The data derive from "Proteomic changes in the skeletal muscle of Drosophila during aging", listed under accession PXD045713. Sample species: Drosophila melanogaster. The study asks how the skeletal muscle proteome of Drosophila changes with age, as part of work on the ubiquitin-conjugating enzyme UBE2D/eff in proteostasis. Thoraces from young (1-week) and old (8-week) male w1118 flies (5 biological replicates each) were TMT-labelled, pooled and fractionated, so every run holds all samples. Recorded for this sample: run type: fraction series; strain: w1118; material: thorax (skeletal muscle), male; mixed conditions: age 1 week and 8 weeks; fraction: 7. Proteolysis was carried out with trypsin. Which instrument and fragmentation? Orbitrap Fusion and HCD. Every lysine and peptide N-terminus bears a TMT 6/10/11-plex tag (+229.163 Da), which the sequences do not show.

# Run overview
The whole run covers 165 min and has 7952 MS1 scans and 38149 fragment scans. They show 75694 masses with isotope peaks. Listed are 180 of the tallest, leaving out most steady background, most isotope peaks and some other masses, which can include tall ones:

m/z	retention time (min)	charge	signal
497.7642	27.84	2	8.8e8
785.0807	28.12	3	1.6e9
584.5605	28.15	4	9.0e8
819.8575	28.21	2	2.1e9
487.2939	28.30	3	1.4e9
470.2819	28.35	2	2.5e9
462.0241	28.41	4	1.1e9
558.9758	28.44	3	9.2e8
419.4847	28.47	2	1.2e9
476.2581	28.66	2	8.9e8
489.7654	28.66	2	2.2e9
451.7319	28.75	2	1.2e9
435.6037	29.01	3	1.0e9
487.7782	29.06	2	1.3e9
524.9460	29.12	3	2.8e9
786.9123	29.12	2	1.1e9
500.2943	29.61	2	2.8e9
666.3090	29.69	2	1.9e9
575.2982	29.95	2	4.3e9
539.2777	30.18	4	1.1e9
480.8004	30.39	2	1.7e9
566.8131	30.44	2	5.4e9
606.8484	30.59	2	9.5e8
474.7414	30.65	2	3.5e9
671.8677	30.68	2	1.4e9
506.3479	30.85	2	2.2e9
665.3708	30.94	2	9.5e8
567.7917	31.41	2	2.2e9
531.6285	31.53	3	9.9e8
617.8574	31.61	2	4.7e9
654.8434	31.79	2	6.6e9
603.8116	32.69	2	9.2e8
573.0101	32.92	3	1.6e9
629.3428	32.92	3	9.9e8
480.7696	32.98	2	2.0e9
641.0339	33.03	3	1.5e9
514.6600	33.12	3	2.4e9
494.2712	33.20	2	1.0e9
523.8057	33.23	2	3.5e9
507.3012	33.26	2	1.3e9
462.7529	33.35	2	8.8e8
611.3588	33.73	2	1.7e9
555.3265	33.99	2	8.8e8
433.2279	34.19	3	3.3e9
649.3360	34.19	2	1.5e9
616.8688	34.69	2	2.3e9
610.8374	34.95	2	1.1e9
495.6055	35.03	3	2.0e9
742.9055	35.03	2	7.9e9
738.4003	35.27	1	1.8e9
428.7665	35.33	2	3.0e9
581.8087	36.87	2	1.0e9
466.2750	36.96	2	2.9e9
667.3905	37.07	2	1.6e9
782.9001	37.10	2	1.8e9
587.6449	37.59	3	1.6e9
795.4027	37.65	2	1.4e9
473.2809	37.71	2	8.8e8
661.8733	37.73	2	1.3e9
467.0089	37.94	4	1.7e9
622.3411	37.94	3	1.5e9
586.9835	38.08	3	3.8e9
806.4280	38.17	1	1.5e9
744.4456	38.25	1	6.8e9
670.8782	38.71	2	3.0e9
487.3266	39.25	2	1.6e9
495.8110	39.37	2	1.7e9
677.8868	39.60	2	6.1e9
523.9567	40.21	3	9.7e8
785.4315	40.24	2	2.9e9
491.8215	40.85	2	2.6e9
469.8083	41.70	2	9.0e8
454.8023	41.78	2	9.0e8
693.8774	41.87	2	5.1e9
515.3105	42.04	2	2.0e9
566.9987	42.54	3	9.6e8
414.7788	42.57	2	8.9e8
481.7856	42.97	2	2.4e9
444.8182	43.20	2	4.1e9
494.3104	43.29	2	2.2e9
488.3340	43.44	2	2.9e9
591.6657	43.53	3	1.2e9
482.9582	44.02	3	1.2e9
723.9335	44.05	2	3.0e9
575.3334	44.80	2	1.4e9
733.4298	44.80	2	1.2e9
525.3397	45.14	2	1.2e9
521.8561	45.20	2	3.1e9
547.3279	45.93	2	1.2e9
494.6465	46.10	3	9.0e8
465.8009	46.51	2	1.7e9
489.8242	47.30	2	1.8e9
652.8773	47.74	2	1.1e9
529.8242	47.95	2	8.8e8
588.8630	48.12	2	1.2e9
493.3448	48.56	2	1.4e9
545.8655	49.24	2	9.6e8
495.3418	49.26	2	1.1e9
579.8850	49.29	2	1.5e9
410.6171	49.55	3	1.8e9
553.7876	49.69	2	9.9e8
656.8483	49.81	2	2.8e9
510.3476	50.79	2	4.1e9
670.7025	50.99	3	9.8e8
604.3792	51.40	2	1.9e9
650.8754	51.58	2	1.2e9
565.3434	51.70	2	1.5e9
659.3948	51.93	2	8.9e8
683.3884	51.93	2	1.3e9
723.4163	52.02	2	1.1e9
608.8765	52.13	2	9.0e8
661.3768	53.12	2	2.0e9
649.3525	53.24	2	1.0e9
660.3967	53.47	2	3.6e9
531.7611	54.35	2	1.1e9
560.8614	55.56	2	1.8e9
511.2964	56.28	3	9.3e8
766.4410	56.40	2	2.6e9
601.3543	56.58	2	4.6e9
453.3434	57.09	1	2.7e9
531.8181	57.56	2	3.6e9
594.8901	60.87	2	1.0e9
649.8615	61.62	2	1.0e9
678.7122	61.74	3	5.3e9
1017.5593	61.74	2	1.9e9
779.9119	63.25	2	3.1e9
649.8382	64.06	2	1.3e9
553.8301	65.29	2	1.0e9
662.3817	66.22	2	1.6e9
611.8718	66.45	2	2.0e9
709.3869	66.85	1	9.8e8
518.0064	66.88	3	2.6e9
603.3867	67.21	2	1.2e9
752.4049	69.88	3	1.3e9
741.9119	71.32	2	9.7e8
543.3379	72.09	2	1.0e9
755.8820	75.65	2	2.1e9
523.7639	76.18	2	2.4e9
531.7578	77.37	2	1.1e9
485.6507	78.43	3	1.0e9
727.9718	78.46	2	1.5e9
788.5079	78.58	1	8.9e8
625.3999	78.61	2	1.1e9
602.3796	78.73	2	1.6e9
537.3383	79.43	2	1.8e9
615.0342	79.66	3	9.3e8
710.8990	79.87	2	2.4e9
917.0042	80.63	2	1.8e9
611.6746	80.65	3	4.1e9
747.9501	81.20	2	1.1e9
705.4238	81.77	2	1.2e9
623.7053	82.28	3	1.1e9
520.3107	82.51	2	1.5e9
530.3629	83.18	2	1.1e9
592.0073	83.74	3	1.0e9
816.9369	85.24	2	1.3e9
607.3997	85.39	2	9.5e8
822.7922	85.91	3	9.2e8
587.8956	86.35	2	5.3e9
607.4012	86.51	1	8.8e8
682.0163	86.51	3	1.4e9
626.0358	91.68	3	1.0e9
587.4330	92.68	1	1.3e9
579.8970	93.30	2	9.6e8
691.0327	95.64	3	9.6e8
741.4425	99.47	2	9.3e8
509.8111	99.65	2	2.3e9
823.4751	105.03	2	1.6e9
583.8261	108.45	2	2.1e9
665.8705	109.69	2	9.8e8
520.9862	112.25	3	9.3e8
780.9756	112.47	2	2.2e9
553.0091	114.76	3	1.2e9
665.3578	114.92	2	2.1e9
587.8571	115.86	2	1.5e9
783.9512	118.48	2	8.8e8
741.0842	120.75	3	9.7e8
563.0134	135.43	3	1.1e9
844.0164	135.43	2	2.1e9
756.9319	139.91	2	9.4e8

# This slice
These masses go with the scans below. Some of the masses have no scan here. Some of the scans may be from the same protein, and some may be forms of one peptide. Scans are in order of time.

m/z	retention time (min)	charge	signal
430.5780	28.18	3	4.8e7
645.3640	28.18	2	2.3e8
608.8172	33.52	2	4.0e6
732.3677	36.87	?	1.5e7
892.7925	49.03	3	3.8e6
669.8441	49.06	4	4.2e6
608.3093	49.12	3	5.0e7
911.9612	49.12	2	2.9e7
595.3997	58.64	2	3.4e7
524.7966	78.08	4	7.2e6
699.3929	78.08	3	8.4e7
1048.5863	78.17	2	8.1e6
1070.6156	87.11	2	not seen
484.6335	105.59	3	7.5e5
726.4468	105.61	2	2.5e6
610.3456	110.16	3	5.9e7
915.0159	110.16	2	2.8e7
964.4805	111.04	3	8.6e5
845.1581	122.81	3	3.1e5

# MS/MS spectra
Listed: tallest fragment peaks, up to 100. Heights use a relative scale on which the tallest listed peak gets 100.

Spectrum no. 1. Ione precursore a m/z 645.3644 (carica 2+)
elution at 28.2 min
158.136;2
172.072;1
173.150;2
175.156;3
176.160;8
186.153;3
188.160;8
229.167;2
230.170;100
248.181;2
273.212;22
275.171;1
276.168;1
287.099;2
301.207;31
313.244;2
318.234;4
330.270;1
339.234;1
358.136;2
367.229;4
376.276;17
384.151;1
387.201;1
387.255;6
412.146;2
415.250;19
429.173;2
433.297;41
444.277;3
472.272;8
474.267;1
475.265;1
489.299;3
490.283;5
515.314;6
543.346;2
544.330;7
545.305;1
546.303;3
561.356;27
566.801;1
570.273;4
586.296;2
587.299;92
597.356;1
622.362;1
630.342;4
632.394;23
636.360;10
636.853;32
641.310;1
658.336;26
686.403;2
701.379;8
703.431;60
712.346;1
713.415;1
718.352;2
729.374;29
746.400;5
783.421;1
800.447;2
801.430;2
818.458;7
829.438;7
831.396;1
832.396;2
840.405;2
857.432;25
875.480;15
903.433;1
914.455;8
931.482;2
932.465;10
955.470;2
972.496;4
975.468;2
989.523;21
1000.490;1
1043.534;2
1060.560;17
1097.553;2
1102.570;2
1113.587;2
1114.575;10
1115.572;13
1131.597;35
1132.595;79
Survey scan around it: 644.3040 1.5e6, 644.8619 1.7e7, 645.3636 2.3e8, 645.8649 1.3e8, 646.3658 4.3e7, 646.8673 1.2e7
Annotated peaks: 376.276 (y1), 433.297 (y2), 561.356 (y3), 632.394 (y4), 703.431 (y5), 818.458 (y6), 875.480 (y7), 989.523 (y8), 301.207 (b1), 415.250 (b2), 472.272 (b3), 587.299 (b4), 658.336 (b5), 729.374 (b6), 857.432 (b7), 914.455 (b8), 543.346 (y3-H2O), 544.330 (y3-NH3), 686.403 (y5-NH3), 800.447 (y6-H2O), 801.430 (y6-NH3), 972.496 (y8-NH3), 570.273 (b4-NH3), 641.310 (b5-NH3), 712.346 (b6-NH3), 840.405 (b7-NH3), 273.212 (a1), 387.255 (a2), 444.277 (a3), 630.342 (a5), 701.379 (a6), 829.438 (a7), 636.360 (precursor-H2O++), 636.853 (precursor-NH3++), 172.072 (int(NG)), 287.099 (int(NGD)), 358.136 (int(NGDA)), 230.170 (cleaved tag)
Top hit: ANGDAAQGK - very strong

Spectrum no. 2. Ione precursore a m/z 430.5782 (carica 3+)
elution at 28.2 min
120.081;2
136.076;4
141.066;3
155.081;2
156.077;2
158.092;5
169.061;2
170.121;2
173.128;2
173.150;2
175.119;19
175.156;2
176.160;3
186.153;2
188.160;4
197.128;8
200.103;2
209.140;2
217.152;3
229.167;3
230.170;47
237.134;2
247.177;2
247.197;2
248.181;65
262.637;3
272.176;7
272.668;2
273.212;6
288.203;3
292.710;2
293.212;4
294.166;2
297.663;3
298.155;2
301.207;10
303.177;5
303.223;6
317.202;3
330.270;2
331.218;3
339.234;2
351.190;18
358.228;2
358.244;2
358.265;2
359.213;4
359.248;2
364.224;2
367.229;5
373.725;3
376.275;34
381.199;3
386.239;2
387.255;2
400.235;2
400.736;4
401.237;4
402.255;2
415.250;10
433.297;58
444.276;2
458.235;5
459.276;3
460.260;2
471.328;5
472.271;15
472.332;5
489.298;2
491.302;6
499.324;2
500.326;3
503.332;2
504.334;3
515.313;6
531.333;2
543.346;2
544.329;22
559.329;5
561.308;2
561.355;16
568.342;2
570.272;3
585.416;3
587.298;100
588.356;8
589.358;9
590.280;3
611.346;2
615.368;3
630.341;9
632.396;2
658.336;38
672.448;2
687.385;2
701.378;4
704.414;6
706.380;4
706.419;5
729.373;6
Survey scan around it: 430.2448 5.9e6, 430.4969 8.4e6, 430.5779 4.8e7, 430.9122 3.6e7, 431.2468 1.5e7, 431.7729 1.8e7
Same neutral mass as scan 1, in a different charge state and at about the same time. Recurring here: scan 1's b3, b4, b5, b6, y1, y2, y3 and y4.
Annotated peaks: 376.275 (y1), 433.297 (y2), 217.152 (y2++), 561.355 (y3), 632.396 (y4), 301.207 (b1), 415.250 (b2), 472.271 (b3), 587.298 (b4), 658.336 (b5), 729.373 (b6), 358.265 (y1-H2O), 359.248 (y1-NH3), 543.346 (y3-H2O), 544.329 (y3-NH3), 272.668 (y3-NH3++), 615.368 (y4-NH3), 570.272 (b4-NH3), 273.212 (a1), 387.255 (a2), 444.276 (a3), 630.341 (a5), 701.378 (a6), 200.103 (int(AQ)), 230.170 (cleaved tag)
Top hit: ANGDAAQGK - very strong

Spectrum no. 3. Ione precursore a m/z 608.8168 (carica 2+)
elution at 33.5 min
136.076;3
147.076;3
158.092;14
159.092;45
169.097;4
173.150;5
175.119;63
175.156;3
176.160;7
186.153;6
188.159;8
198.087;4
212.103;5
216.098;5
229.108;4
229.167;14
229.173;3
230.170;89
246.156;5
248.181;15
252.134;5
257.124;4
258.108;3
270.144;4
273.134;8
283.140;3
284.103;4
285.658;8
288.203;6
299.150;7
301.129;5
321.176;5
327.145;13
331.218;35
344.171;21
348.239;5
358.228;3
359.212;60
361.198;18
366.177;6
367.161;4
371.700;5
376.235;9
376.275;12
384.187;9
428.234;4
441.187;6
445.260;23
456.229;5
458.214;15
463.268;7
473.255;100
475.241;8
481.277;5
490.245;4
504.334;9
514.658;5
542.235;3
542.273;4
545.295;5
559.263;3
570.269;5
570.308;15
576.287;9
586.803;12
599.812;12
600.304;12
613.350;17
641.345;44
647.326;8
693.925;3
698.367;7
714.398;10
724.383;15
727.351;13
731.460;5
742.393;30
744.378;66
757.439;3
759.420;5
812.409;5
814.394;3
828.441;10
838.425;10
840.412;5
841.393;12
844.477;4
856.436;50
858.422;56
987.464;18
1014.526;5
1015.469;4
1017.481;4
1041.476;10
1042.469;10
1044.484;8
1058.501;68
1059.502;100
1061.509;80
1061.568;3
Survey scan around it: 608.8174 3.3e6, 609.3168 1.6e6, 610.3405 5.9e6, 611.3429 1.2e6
Annotated peaks: 175.119 (y1), 361.198 (y2), 475.241 (y3), 576.287 (y4), 647.326 (y5), 744.378 (y6), 858.422 (y7), 359.212 (b1), 473.255 (b2), 570.308 (b3), 641.345 (b4), 742.393 (b5), 856.436 (b6), 158.092 (y1-NH3), 344.171 (y2-NH3), 458.214 (y3-NH3), 559.263 (y4-NH3), 727.351 (y6-NH3), 840.412 (y7-H2O), 841.393 (y7-NH3), 456.229 (b2-NH3), 724.383 (b5-H2O), 838.425 (b6-H2O), 331.218 (a1), 445.260 (a2), 613.350 (a4), 714.398 (a5), 828.441 (a6), 599.812 (precursor-H2O++), 600.304 (precursor-NH3++), 169.097 (int(PA)), 198.087 (int(TN-H2O)), 212.103 (int(NP)), 216.098 (int(TN)), 252.134 (int(PAT-H2O)), 270.144 (int(PAT)), 273.134 (int(NW-CO)), 283.140 (int(NPA)), 301.129 (int(NW)), 384.187 (int(NPAT)), 570.269 (int(PATNW)), 159.092 (Imm-W), 230.170 (cleaved tag)
Top hit: ENPATNWR - very strong

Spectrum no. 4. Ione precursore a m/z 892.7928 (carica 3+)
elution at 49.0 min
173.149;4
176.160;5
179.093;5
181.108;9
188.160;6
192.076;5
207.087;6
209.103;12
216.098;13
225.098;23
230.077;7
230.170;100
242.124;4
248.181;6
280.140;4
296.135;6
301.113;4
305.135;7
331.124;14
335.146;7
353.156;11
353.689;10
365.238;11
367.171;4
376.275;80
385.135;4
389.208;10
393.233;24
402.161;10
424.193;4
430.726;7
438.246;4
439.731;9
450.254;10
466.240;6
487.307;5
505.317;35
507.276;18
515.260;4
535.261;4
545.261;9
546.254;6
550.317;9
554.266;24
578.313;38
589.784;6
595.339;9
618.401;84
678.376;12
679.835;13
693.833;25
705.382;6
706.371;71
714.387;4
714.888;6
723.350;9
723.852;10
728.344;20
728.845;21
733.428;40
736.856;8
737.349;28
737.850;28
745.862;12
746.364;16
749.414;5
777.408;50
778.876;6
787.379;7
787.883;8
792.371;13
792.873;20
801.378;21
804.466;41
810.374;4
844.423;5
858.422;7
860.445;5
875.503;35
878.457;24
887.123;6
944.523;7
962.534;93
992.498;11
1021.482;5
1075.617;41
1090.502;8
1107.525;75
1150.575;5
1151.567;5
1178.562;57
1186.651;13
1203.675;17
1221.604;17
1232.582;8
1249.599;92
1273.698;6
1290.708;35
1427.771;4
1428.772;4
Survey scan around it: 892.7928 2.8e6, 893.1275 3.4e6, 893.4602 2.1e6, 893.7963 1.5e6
Annotated peaks: 376.275 (y1), 505.317 (y2), 618.401 (y3), 733.428 (y4), 804.466 (y5), 875.503 (y6), 962.534 (y7), 1075.617 (y8), 1203.675 (y9), 1290.708 (y10), 1427.771 (y11), 714.387 (y11++), 393.233 (b1), 450.254 (b2), 507.276 (b3), 578.313 (b4), 706.371 (b5), 777.408 (b6), 878.457 (b7), 992.498 (b8), 1107.525 (b9), 1178.562 (b10), 1249.599 (b11), 693.833 (b12++), 737.349 (b13++), 801.378 (b14++), 487.307 (y2-H2O), 944.523 (y7-H2O), 1186.651 (y9-NH3), 705.382 (y11-H2O++), 860.445 (b7-H2O), 1090.502 (b9-NH3), 1232.582 (b11-NH3), 728.344 (b13-H2O++), 792.371 (b14-H2O++), 1021.482 (b19-NH3++), 365.238 (a1), 550.317 (a4), 678.376 (a5), 749.414 (a6), 1150.575 (a10), 1221.604 (a11), 887.123 (precursor-NH3+++), 181.108 (int(AH-CO)), 207.087 (int(HS-H2O)), 209.103 (int(AH)), 216.098 (int(TN)), 225.098 (int(HS)), 230.077 (int(ND)), 280.140 (int(AAH)), 296.135 (int(AHS)), 301.113 (int(NDA)), 331.124 (int(TND)), 335.146 (int(HSQ-H2O)), 353.156 (int(HSQ)), 367.171 (int(AAHS)), 402.161 (int(ATND)), 424.193 (int(AHSQ)), 466.240 (int(HSQI)), 230.170 (cleaved tag), 714.888 (y11++ isotope), 728.845 (b13-H2O++ isotope), 737.850 (b13++ isotope), 792.873 (b14-H2O++ isotope), 1428.772 (y11 isotope)
Top hit: YGGAQATNDAAHSQISAADLEK - very strong

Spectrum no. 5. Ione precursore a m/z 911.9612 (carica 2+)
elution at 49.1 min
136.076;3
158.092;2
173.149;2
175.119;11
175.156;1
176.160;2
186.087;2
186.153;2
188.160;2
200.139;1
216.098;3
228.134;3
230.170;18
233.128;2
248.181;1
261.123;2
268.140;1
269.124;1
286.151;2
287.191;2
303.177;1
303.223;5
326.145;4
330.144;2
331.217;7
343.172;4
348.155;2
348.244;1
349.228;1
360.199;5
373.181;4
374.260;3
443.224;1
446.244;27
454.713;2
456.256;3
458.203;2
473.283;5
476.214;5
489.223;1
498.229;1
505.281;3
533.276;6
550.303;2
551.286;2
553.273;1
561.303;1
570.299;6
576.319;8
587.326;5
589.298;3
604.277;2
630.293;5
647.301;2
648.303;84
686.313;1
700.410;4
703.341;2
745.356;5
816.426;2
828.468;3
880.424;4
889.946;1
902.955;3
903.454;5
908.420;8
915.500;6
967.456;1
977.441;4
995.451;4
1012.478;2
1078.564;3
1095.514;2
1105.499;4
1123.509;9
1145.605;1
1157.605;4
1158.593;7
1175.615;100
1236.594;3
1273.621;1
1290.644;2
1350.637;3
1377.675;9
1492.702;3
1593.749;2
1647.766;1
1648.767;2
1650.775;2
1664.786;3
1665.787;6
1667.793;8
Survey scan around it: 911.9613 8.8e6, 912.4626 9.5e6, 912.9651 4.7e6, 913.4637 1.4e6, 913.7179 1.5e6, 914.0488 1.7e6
Annotated peaks: 175.119 (y1), 303.177 (y2), 360.199 (y3), 473.283 (y4), 587.326 (y5), 700.410 (y6), 828.468 (y7), 915.500 (y8), 1078.564 (y9), 1175.615 (y10), 1290.644 (y11), 1377.675 (y12), 1492.702 (y13), 331.217 (b1), 446.244 (b2), 533.276 (b3), 648.303 (b4), 745.356 (b5), 908.420 (b6), 995.451 (b7), 1123.509 (b8), 1236.594 (b9), 1350.637 (b10), 158.092 (y1-NH3), 286.151 (y2-NH3), 343.172 (y3-NH3), 456.256 (y4-NH3), 570.299 (y5-NH3), 1157.605 (y10-H2O), 1158.593 (y10-NH3), 1273.621 (y11-NH3), 630.293 (b4-H2O), 977.441 (b7-H2O), 1105.499 (b8-H2O), 303.223 (a1), 505.281 (a3), 880.424 (a6), 967.456 (a7), 1095.514 (a8), 902.955 (precursor-H2O++), 903.454 (precursor-NH3++), 186.087 (int(GQ)), 200.139 (int(IN-CO)), 216.098 (int(SQ)), 228.134 (int(IN)), 233.128 (int(PY-CO)), 261.123 (int(PY)), 330.144 (int(PYS-H2O)), 348.155 (int(PYS)), 443.224 (int(SQIN)), 476.214 (int(PYSQ)), 589.298 (int(PYSQI)), 703.341 (int(PYSQIN)), 136.076 (Imm-Y), 230.170 (cleaved tag)
Top hit: TDSDPYSQINLGQR - very strong

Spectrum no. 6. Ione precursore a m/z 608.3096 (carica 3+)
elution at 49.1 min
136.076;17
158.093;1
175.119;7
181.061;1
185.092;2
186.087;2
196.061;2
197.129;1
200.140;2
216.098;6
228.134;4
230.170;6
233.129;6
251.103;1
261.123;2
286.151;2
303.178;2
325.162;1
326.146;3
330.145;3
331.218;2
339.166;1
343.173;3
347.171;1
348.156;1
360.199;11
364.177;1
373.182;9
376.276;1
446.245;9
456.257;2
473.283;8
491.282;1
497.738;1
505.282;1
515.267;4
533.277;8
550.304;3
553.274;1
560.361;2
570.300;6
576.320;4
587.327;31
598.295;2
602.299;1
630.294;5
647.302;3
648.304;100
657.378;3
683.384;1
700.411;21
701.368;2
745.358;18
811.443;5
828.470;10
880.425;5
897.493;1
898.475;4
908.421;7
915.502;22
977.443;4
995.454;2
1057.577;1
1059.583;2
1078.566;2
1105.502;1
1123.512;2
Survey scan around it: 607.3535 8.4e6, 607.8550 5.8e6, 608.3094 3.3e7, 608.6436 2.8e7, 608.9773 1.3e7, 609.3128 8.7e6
Same neutral mass as scan 5, at another charge and at about the same time. The peaks in common include scan 5's y2, y3, y4, y5, y6, y7, y8 and y9.
Annotated peaks: 175.119 (y1), 303.178 (y2), 360.199 (y3), 473.283 (y4), 587.327 (y5), 700.411 (y6), 828.470 (y7), 915.502 (y8), 1078.566 (y9), 331.218 (b1), 446.245 (b2), 533.277 (b3), 648.304 (b4), 745.358 (b5), 908.421 (b6), 995.454 (b7), 1123.512 (b8), 158.093 (y1-NH3), 286.151 (y2-NH3), 343.173 (y3-NH3), 456.257 (y4-NH3), 570.300 (y5-NH3), 683.384 (y6-NH3), 811.443 (y7-NH3), 897.493 (y8-H2O), 898.475 (y8-NH3), 515.267 (b3-H2O), 630.294 (b4-H2O), 977.443 (b7-H2O), 1105.502 (b8-H2O), 505.282 (a3), 880.425 (a6), 186.087 (int(GQ)), 200.140 (int(IN-CO)), 216.098 (int(SQ)), 228.134 (int(IN)), 233.129 (int(PY-CO)), 251.103 (int(YS)), 261.123 (int(PY)), 330.145 (int(PYS-H2O)), 348.156 (int(PYS)), 136.076 (Imm-Y), 230.170 (cleaved tag)
Top hit: TDSDPYSQINLGQR - very strong

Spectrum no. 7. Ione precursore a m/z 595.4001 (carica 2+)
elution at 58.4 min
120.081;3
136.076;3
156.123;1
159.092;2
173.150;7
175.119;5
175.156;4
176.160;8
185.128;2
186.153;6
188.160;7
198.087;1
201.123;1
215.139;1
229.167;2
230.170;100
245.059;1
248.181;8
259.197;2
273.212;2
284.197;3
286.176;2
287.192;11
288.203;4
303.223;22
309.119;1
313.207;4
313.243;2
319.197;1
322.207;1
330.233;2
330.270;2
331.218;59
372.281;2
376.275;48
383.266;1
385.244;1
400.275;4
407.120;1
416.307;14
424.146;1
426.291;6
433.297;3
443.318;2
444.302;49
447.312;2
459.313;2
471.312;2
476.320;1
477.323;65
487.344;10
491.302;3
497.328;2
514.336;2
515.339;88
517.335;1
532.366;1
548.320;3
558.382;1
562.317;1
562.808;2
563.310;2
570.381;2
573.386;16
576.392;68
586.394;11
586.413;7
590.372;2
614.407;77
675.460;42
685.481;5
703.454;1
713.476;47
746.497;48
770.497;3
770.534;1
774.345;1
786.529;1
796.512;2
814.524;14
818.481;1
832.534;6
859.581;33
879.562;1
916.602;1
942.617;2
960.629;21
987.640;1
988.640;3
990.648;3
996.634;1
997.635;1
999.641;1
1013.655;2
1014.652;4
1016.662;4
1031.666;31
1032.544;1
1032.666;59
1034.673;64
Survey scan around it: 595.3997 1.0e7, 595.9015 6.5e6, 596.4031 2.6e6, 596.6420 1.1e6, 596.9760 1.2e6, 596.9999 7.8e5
Annotated peaks: 376.275 (y1), 477.323 (y2), 576.392 (y3), 675.460 (y4), 746.497 (y5), 859.581 (y6), 331.218 (b1), 444.302 (b2), 515.339 (b3), 614.407 (b4), 713.476 (b5), 814.524 (b6), 459.313 (y2-H2O), 558.382 (y3-H2O), 426.291 (b2-H2O), 497.328 (b3-H2O), 796.512 (b6-H2O), 303.223 (a1), 416.307 (a2), 487.344 (a3), 586.413 (a4), 685.481 (a5), 786.529 (a6), 586.394 (precursor-H2O++), 185.128 (int(LA)), 201.123 (int(VT)), 284.197 (int(LAV)), 383.266 (int(LAVV)), 230.170 (cleaved tag)
Top hit: TLAVVTK - very strong

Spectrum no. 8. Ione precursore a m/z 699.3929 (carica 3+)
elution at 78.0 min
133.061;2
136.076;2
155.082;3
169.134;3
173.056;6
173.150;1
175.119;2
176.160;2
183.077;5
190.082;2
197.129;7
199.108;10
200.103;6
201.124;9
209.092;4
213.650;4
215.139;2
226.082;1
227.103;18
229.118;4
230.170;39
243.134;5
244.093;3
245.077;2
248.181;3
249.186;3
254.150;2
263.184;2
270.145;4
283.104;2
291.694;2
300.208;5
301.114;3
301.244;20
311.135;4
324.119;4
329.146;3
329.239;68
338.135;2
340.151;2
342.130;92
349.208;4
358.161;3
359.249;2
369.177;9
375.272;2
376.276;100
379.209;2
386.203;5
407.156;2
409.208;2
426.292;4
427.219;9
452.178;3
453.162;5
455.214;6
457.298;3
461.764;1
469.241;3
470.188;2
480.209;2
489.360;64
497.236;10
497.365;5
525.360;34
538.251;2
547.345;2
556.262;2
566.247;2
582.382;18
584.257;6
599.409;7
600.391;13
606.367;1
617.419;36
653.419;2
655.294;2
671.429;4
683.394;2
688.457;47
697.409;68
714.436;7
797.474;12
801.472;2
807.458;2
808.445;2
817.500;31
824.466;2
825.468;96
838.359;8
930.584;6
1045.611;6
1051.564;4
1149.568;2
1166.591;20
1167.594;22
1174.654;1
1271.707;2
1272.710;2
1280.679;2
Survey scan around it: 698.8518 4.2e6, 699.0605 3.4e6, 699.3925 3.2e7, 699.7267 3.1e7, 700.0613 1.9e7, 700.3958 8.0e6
Annotated peaks: 376.276 (y1), 489.360 (y2), 617.419 (y3), 688.457 (y4), 817.500 (y5), 930.584 (y6), 1045.611 (y7), 1174.654 (y8), 1271.707 (y9), 329.239 (b1), 426.292 (b2), 525.360 (b3), 582.382 (b4), 697.409 (b5), 825.468 (b6), 1051.564 (b8), 1166.591 (b9), 359.249 (y1-NH3), 599.409 (y3-H2O), 600.391 (y3-NH3), 671.429 (y4-NH3), 807.458 (b6-H2O), 808.445 (b6-NH3), 1149.568 (b9-NH3), 301.244 (a1), 497.365 (a3), 797.474 (a6), 169.134 (int(PV-CO)), 173.056 (int(GD)), 197.129 (int(PV)), 199.108 (int(PE-CO)), 200.103 (int(AQ)), 201.124 (int(DI-CO)), 209.092 (int(PE-H2O)), 215.139 (int(IE-CO)), 227.103 (int(PE)), 229.118 (int(DI)), 243.134 (int(IE)), 244.093 (int(DQ)), 245.077 (int(ED)), 254.150 (int(PVG)), 301.114 (int(GDQ)), 311.135 (int(EAQ-H2O)), 324.119 (int(PED-H2O)), 329.146 (int(EAQ)), 340.151 (int(EDI-H2O)), 342.130 (int(PED)), 358.161 (int(EDI)), 369.177 (int(PVGD)), 455.214 (int(PEDI)), 470.188 (int(DQPE)), 497.236 (int(PVGDQ)), 584.257 (int(PEDIE)), 655.294 (int(PEDIEA)), 230.170 (cleaved tag), 1167.594 (b9 isotope), 1272.710 (y9 isotope)
Top hit: VPVGDQPEDIEAQIK - very strong

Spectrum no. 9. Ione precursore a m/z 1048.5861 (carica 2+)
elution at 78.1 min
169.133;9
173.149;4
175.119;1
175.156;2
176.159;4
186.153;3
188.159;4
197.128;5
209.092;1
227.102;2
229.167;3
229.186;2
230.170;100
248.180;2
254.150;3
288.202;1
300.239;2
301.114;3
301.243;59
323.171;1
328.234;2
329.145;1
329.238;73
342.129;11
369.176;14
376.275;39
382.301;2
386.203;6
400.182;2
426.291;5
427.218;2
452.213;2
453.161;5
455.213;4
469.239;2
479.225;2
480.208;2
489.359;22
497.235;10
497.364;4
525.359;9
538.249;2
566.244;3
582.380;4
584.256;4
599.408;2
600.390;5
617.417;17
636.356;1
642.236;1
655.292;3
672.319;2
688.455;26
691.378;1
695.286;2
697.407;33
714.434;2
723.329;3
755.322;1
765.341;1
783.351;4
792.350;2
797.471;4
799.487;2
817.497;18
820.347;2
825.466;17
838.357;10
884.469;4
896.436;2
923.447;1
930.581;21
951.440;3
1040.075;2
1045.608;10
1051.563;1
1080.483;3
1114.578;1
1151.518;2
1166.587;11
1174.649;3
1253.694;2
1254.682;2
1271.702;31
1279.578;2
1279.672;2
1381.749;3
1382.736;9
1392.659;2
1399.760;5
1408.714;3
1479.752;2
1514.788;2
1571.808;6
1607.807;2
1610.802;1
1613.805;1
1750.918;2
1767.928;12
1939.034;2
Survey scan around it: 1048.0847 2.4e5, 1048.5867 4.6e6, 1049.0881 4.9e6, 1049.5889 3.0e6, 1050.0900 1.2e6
Same neutral mass as scan 8, in a different charge state and at about the same time. Recurring here: that scan's y2, y3, y4, y5, y6, y7, y8 and y9.
Annotated peaks: 376.275 (y1), 489.359 (y2), 617.417 (y3), 688.455 (y4), 817.497 (y5), 930.581 (y6), 1045.608 (y7), 1174.649 (y8), 1271.702 (y9), 636.356 (y9++), 1399.760 (y10), 1514.788 (y11), 1571.808 (y12), 1767.928 (y14), 884.469 (y14++), 329.238 (b1), 426.291 (b2), 525.359 (b3), 582.380 (b4), 697.407 (b5), 825.466 (b6), 1051.563 (b8), 1166.587 (b9), 1279.672 (b10), 1408.714 (b11), 1479.752 (b12), 1607.807 (b13), 599.408 (y3-H2O), 600.390 (y3-NH3), 799.487 (y5-H2O), 1253.694 (y9-H2O), 1254.682 (y9-NH3), 1381.749 (y10-H2O), 1382.736 (y10-NH3), 691.378 (y10-H2O++), 1750.918 (y14-NH3), 301.243 (a1), 497.364 (a3), 797.471 (a6), 1040.075 (precursor-NH3++), 169.133 (int(PV-CO)), 197.128 (int(PV)), 209.092 (int(PE-H2O)), 227.102 (int(PE)), 254.150 (int(PVG)), 301.114 (int(GDQ)), 329.145 (int(EAQ)), 342.129 (int(PED)), 369.176 (int(PVGD)), 400.182 (int(VGDQ)), 455.213 (int(PEDI)), 497.235 (int(PVGDQ)), 584.256 (int(PEDIE)), 655.292 (int(PEDIEA)), 230.170 (cleaved tag)
Top hit: VPVGDQPEDIEAQIK - very strong

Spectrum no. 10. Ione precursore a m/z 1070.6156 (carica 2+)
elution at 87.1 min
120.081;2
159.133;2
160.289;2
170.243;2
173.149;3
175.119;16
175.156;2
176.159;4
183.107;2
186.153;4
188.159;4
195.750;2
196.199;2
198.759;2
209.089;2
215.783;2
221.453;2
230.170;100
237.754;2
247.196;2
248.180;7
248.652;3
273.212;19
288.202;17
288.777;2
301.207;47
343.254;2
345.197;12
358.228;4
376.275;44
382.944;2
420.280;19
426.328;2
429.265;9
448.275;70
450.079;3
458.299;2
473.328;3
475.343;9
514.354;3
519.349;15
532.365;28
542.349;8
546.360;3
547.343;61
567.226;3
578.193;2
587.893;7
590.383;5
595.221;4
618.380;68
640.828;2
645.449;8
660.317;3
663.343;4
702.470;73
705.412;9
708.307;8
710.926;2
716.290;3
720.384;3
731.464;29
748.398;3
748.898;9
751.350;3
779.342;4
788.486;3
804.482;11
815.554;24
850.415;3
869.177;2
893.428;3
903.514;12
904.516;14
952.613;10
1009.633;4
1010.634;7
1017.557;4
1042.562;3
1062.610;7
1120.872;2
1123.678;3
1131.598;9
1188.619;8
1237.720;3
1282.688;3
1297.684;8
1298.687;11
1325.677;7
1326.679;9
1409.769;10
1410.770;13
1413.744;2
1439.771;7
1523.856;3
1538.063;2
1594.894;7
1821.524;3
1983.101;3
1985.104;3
Annotated peaks: 376.275 (y1), 475.343 (y2), 532.365 (y3), 645.449 (y4), 702.470 (y5), 815.554 (y6), 952.613 (y7), 1009.633 (y8), 1123.678 (y9), 1237.720 (y10), 1409.769 (y12), 301.207 (b1), 448.275 (b2), 547.343 (b3), 618.380 (b4), 731.464 (b5), 788.486 (b6), 903.514 (b7), 1017.557 (b8), 1131.598 (b9), 1188.619 (b10), 1325.677 (b11), 663.343 (b11++), 748.398 (b13++), 514.354 (y3-H2O), 273.212 (a1), 420.280 (a2), 519.349 (a3), 590.383 (a4), 1297.684 (a11), 120.081 (Imm-F), 230.170 (cleaved tag), 1298.687 (a11 isotope), 1326.679 (b11 isotope), 1410.770 (y12 isotope)
Top hit: AFVAIGDNNGHIGLGVK - very strong

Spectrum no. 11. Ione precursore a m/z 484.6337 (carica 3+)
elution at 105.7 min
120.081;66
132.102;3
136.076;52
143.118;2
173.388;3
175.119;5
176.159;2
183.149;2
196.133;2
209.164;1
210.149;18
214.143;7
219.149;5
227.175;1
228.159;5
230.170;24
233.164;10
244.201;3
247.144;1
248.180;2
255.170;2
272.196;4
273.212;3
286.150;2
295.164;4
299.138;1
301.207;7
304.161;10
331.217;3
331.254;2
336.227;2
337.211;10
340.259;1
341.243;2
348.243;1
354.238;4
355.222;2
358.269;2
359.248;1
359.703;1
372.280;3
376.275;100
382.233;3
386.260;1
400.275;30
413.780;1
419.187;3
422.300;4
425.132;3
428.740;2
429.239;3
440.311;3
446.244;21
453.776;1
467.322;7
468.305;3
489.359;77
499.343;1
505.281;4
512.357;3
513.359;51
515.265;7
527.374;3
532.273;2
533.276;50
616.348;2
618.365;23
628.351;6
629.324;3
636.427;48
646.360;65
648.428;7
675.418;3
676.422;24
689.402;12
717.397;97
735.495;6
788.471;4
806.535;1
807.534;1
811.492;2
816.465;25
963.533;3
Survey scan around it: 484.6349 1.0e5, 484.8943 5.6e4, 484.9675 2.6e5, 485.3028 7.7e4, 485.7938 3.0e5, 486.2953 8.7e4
Annotated peaks: 376.275 (y1), 489.359 (y2), 636.427 (y3), 735.495 (y4), 806.535 (y5), 331.217 (b1), 446.244 (b2), 533.276 (b3), 646.360 (b4), 717.397 (b5), 816.465 (b6), 963.533 (b7), 359.248 (y1-NH3), 515.265 (b3-H2O), 628.351 (b4-H2O), 505.281 (a3), 618.365 (a4), 689.402 (a5), 788.471 (a6), 219.149 (int(VF-CO)), 247.144 (int(VF)), 120.081 (Imm-F), 230.170 (cleaved tag), 807.534 (y5 isotope)
Top hit: TDSLAVFLK - very strong

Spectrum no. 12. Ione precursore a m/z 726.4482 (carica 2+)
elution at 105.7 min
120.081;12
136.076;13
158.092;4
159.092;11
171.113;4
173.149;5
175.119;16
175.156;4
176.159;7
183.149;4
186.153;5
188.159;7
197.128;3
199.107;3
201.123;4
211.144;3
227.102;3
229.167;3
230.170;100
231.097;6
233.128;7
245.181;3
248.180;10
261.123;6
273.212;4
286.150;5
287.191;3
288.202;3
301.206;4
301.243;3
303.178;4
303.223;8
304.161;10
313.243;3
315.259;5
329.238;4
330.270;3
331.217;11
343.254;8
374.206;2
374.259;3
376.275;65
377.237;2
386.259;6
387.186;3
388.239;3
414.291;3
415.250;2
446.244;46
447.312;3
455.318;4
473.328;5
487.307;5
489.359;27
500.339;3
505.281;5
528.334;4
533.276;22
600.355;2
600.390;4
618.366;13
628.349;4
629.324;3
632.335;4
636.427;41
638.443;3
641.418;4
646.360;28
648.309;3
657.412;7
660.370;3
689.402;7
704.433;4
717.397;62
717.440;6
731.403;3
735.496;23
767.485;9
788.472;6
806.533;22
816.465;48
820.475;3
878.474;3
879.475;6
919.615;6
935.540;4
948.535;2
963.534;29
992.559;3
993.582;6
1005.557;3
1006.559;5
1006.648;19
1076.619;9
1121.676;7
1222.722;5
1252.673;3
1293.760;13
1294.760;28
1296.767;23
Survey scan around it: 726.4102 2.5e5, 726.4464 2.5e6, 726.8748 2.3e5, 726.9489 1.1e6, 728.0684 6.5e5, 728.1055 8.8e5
Same neutral mass as scan 11, in a different charge state and at about the same time. Recurring here: scan 11's b5, b6, b7, y1, y2, y3, y4 and y5.
Annotated peaks: 376.275 (y1), 489.359 (y2), 636.427 (y3), 735.496 (y4), 806.533 (y5), 919.615 (y6), 1006.648 (y7), 1121.676 (y8), 331.217 (b1), 446.244 (b2), 533.276 (b3), 646.360 (b4), 717.397 (b5), 816.465 (b6), 963.534 (b7), 1076.619 (b8), 628.349 (b4-H2O), 303.223 (a1), 505.281 (a3), 618.366 (a4), 689.402 (a5), 788.472 (a6), 935.540 (a7), 717.440 (precursor-H2O++), 171.113 (int(AV)), 201.123 (int(SL)), 387.186 (int(DSLA)), 120.081 (Imm-F), 230.170 (cleaved tag)
Top hit: TDSLAVFLK - very strong

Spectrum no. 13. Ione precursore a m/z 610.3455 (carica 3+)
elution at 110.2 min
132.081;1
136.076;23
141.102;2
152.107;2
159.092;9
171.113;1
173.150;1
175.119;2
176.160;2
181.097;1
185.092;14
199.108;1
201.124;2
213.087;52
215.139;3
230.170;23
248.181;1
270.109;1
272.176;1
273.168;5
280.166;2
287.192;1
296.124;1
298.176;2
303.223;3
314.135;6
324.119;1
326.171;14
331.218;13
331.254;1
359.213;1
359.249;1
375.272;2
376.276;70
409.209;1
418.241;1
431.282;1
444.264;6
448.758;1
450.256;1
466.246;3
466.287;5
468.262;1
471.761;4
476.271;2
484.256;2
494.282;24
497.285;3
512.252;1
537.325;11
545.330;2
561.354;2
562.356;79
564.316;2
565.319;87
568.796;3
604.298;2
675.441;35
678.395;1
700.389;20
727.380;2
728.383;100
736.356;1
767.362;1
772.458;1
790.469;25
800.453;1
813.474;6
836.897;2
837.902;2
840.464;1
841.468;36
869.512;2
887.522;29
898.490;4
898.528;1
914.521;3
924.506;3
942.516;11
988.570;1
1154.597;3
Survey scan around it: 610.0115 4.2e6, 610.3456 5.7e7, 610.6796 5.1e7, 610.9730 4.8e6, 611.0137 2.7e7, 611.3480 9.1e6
Annotated peaks: 376.276 (y1), 562.356 (y2), 675.441 (y3), 790.469 (y4), 887.522 (y5), 444.264 (y5++), 988.570 (y6), 331.218 (b1), 494.282 (b2), 565.319 (b3), 728.383 (b4), 841.468 (b5), 942.516 (b6), 1154.597 (b8), 359.249 (y1-NH3), 545.330 (y2-NH3), 273.168 (y2-NH3++), 772.458 (y4-H2O), 869.512 (y5-H2O), 476.271 (b2-H2O), 924.506 (b6-H2O), 303.223 (a1), 466.287 (a2), 537.325 (a3), 700.389 (a4), 813.474 (a5), 914.521 (a6), 171.113 (int(TP-CO)), 181.097 (int(TP-H2O)), 185.092 (int(PD-CO)), 199.108 (int(TP)), 213.087 (int(PD)), 215.139 (int(LT)), 296.124 (int(TPD-H2O)), 314.135 (int(TPD)), 326.171 (int(PDL)), 512.252 (int(PDLW)), 136.076 (Imm-Y), 159.092 (Imm-W), 230.170 (cleaved tag)
Top hit: TYAYLTPDLWK - very strong

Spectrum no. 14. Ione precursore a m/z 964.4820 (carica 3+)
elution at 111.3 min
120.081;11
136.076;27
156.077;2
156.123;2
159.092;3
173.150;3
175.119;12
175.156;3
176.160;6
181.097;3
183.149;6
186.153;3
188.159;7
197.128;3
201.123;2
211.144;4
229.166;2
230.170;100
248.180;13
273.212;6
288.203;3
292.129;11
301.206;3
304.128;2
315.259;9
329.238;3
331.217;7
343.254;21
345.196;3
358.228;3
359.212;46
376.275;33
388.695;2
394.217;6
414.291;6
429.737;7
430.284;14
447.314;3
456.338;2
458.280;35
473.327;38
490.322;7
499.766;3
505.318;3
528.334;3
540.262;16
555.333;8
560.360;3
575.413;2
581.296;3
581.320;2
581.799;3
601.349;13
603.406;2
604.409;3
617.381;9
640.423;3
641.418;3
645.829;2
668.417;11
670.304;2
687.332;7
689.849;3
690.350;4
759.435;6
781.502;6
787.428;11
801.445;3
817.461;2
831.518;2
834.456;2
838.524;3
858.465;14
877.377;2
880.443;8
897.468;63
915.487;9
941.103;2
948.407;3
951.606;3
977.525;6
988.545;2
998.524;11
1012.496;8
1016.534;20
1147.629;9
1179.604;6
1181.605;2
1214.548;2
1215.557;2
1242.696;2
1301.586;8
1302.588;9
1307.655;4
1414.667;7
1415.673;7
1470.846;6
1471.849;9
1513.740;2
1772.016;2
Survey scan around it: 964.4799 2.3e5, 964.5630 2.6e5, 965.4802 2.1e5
Annotated peaks: 175.119 (y1), 540.262 (y5), 687.332 (y6), 897.468 (y8), 1012.496 (y9), 1214.548 (y11), 1301.586 (y12), 1414.667 (y13), 1513.740 (y14), 329.238 (b1), 601.349 (b4), 787.428 (b5), 858.465 (b6), 915.487 (b7), 1016.534 (b8), 1179.604 (b9), 1307.655 (b10), 670.304 (y6-NH3), 880.443 (y8-NH3), 998.524 (b8-H2O), 759.435 (a5), 988.545 (a8), 120.081 (Imm-F), 136.076 (Imm-Y), 159.092 (Imm-W), 230.170 (cleaved tag), 1215.557 (y11 isotope), 1302.588 (y12 isotope), 1415.673 (y13 isotope)
Top hit: VGTNWAGTYQAVLSSDDPLFGGHNR - very strong

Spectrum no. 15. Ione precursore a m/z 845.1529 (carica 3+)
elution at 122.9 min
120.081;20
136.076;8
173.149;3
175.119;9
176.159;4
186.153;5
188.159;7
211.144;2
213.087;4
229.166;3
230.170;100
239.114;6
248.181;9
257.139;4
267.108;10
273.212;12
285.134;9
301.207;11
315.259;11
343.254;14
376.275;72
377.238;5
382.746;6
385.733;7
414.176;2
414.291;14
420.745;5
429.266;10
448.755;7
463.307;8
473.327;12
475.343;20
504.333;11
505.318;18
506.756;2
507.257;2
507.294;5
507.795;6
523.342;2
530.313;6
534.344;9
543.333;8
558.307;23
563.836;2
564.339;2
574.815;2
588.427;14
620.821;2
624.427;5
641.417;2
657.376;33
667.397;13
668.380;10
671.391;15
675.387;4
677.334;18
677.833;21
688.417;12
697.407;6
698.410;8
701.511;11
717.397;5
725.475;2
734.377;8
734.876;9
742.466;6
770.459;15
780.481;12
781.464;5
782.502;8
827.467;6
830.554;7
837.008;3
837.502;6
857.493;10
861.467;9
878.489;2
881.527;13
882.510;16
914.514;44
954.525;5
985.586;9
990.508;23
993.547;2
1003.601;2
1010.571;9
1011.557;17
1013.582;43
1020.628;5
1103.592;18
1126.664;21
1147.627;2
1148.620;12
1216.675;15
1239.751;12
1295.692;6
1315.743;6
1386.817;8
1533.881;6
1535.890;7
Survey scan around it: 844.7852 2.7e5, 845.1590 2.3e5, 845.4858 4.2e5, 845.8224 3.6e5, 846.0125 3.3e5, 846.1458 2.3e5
Annotated peaks: 376.275 (y1), 504.333 (y2), 667.397 (y3), 780.481 (y4), 881.527 (y5), 1010.571 (y6), 1147.627 (y7), 343.254 (b1), 414.291 (b2), 543.333 (b3), 657.376 (b4), 770.459 (b5), 857.493 (b6), 914.514 (b7), 1013.582 (b8), 1126.664 (b9), 1239.751 (b10), 1386.817 (b11), 993.547 (y6-NH3), 315.259 (a1), 742.466 (a5), 985.586 (a8), 414.176 (int(FHE)), 120.081 (Imm-F), 136.076 (Imm-Y), 230.170 (cleaved tag)
Top hit: LAENISGVILFHETLYQK - very strong

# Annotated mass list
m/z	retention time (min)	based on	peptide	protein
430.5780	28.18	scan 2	ANGDAAQGK	Ald1
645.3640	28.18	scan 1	ANGDAAQGK	Ald1
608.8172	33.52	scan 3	ENPATNWR	Cse1
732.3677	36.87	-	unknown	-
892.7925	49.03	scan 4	YGGAQATNDAAHSQISAADLEK	MetRS
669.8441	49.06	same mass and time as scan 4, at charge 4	YGGAQATNDAAHSQISAADLEK	MetRS
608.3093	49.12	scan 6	TDSDPYSQINLGQR	Drp1
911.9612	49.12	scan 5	TDSDPYSQINLGQR	Drp1
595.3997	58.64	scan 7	TLAVVTK	Drp1
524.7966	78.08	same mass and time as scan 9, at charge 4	VPVGDQPEDIEAQIK	Drp1
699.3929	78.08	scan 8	VPVGDQPEDIEAQIK	Drp1
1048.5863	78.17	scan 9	VPVGDQPEDIEAQIK	Drp1
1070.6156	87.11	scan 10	AFVAIGDNNGHIGLGVK	RpS2
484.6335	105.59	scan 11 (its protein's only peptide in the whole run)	TDSLAVFLK	Uncharacterized protein, isoform C (A1ZAP8) (rests on one peptide)
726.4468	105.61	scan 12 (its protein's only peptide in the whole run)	TDSLAVFLK	Uncharacterized protein, isoform C (A1ZAP8) (rests on one peptide)
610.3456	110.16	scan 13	TYAYLTPDLWK	RpS2
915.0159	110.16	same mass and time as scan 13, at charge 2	TYAYLTPDLWK	RpS2
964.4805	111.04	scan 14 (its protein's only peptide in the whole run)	VGTNWAGTYQAVLSSDDPLFGGHNR	AGBE-RA (rests on one peptide)
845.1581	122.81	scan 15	LAENISGVILFHETLYQK	Ald1

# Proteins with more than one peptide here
- Scans 1, 2 and 15: 2 peptides of Fructose-bisphosphate aldolase (Ald1, P07764). These scans cover residues 70-87 and 333-341 of its 361 residues.
- Scans 5, 6, 7, 8 and 9: 3 peptides of dynamin GTPase (Drp1, Q8IHG0). These scans cover residues 152-166, 209-215 and 513-526 of its 735 residues.
- Scans 10 and 13: 2 peptides of Small ribosomal subunit protein uS5 (RpS2, P31009). These scans cover residues 109-125 and 230-240 of its 267 residues.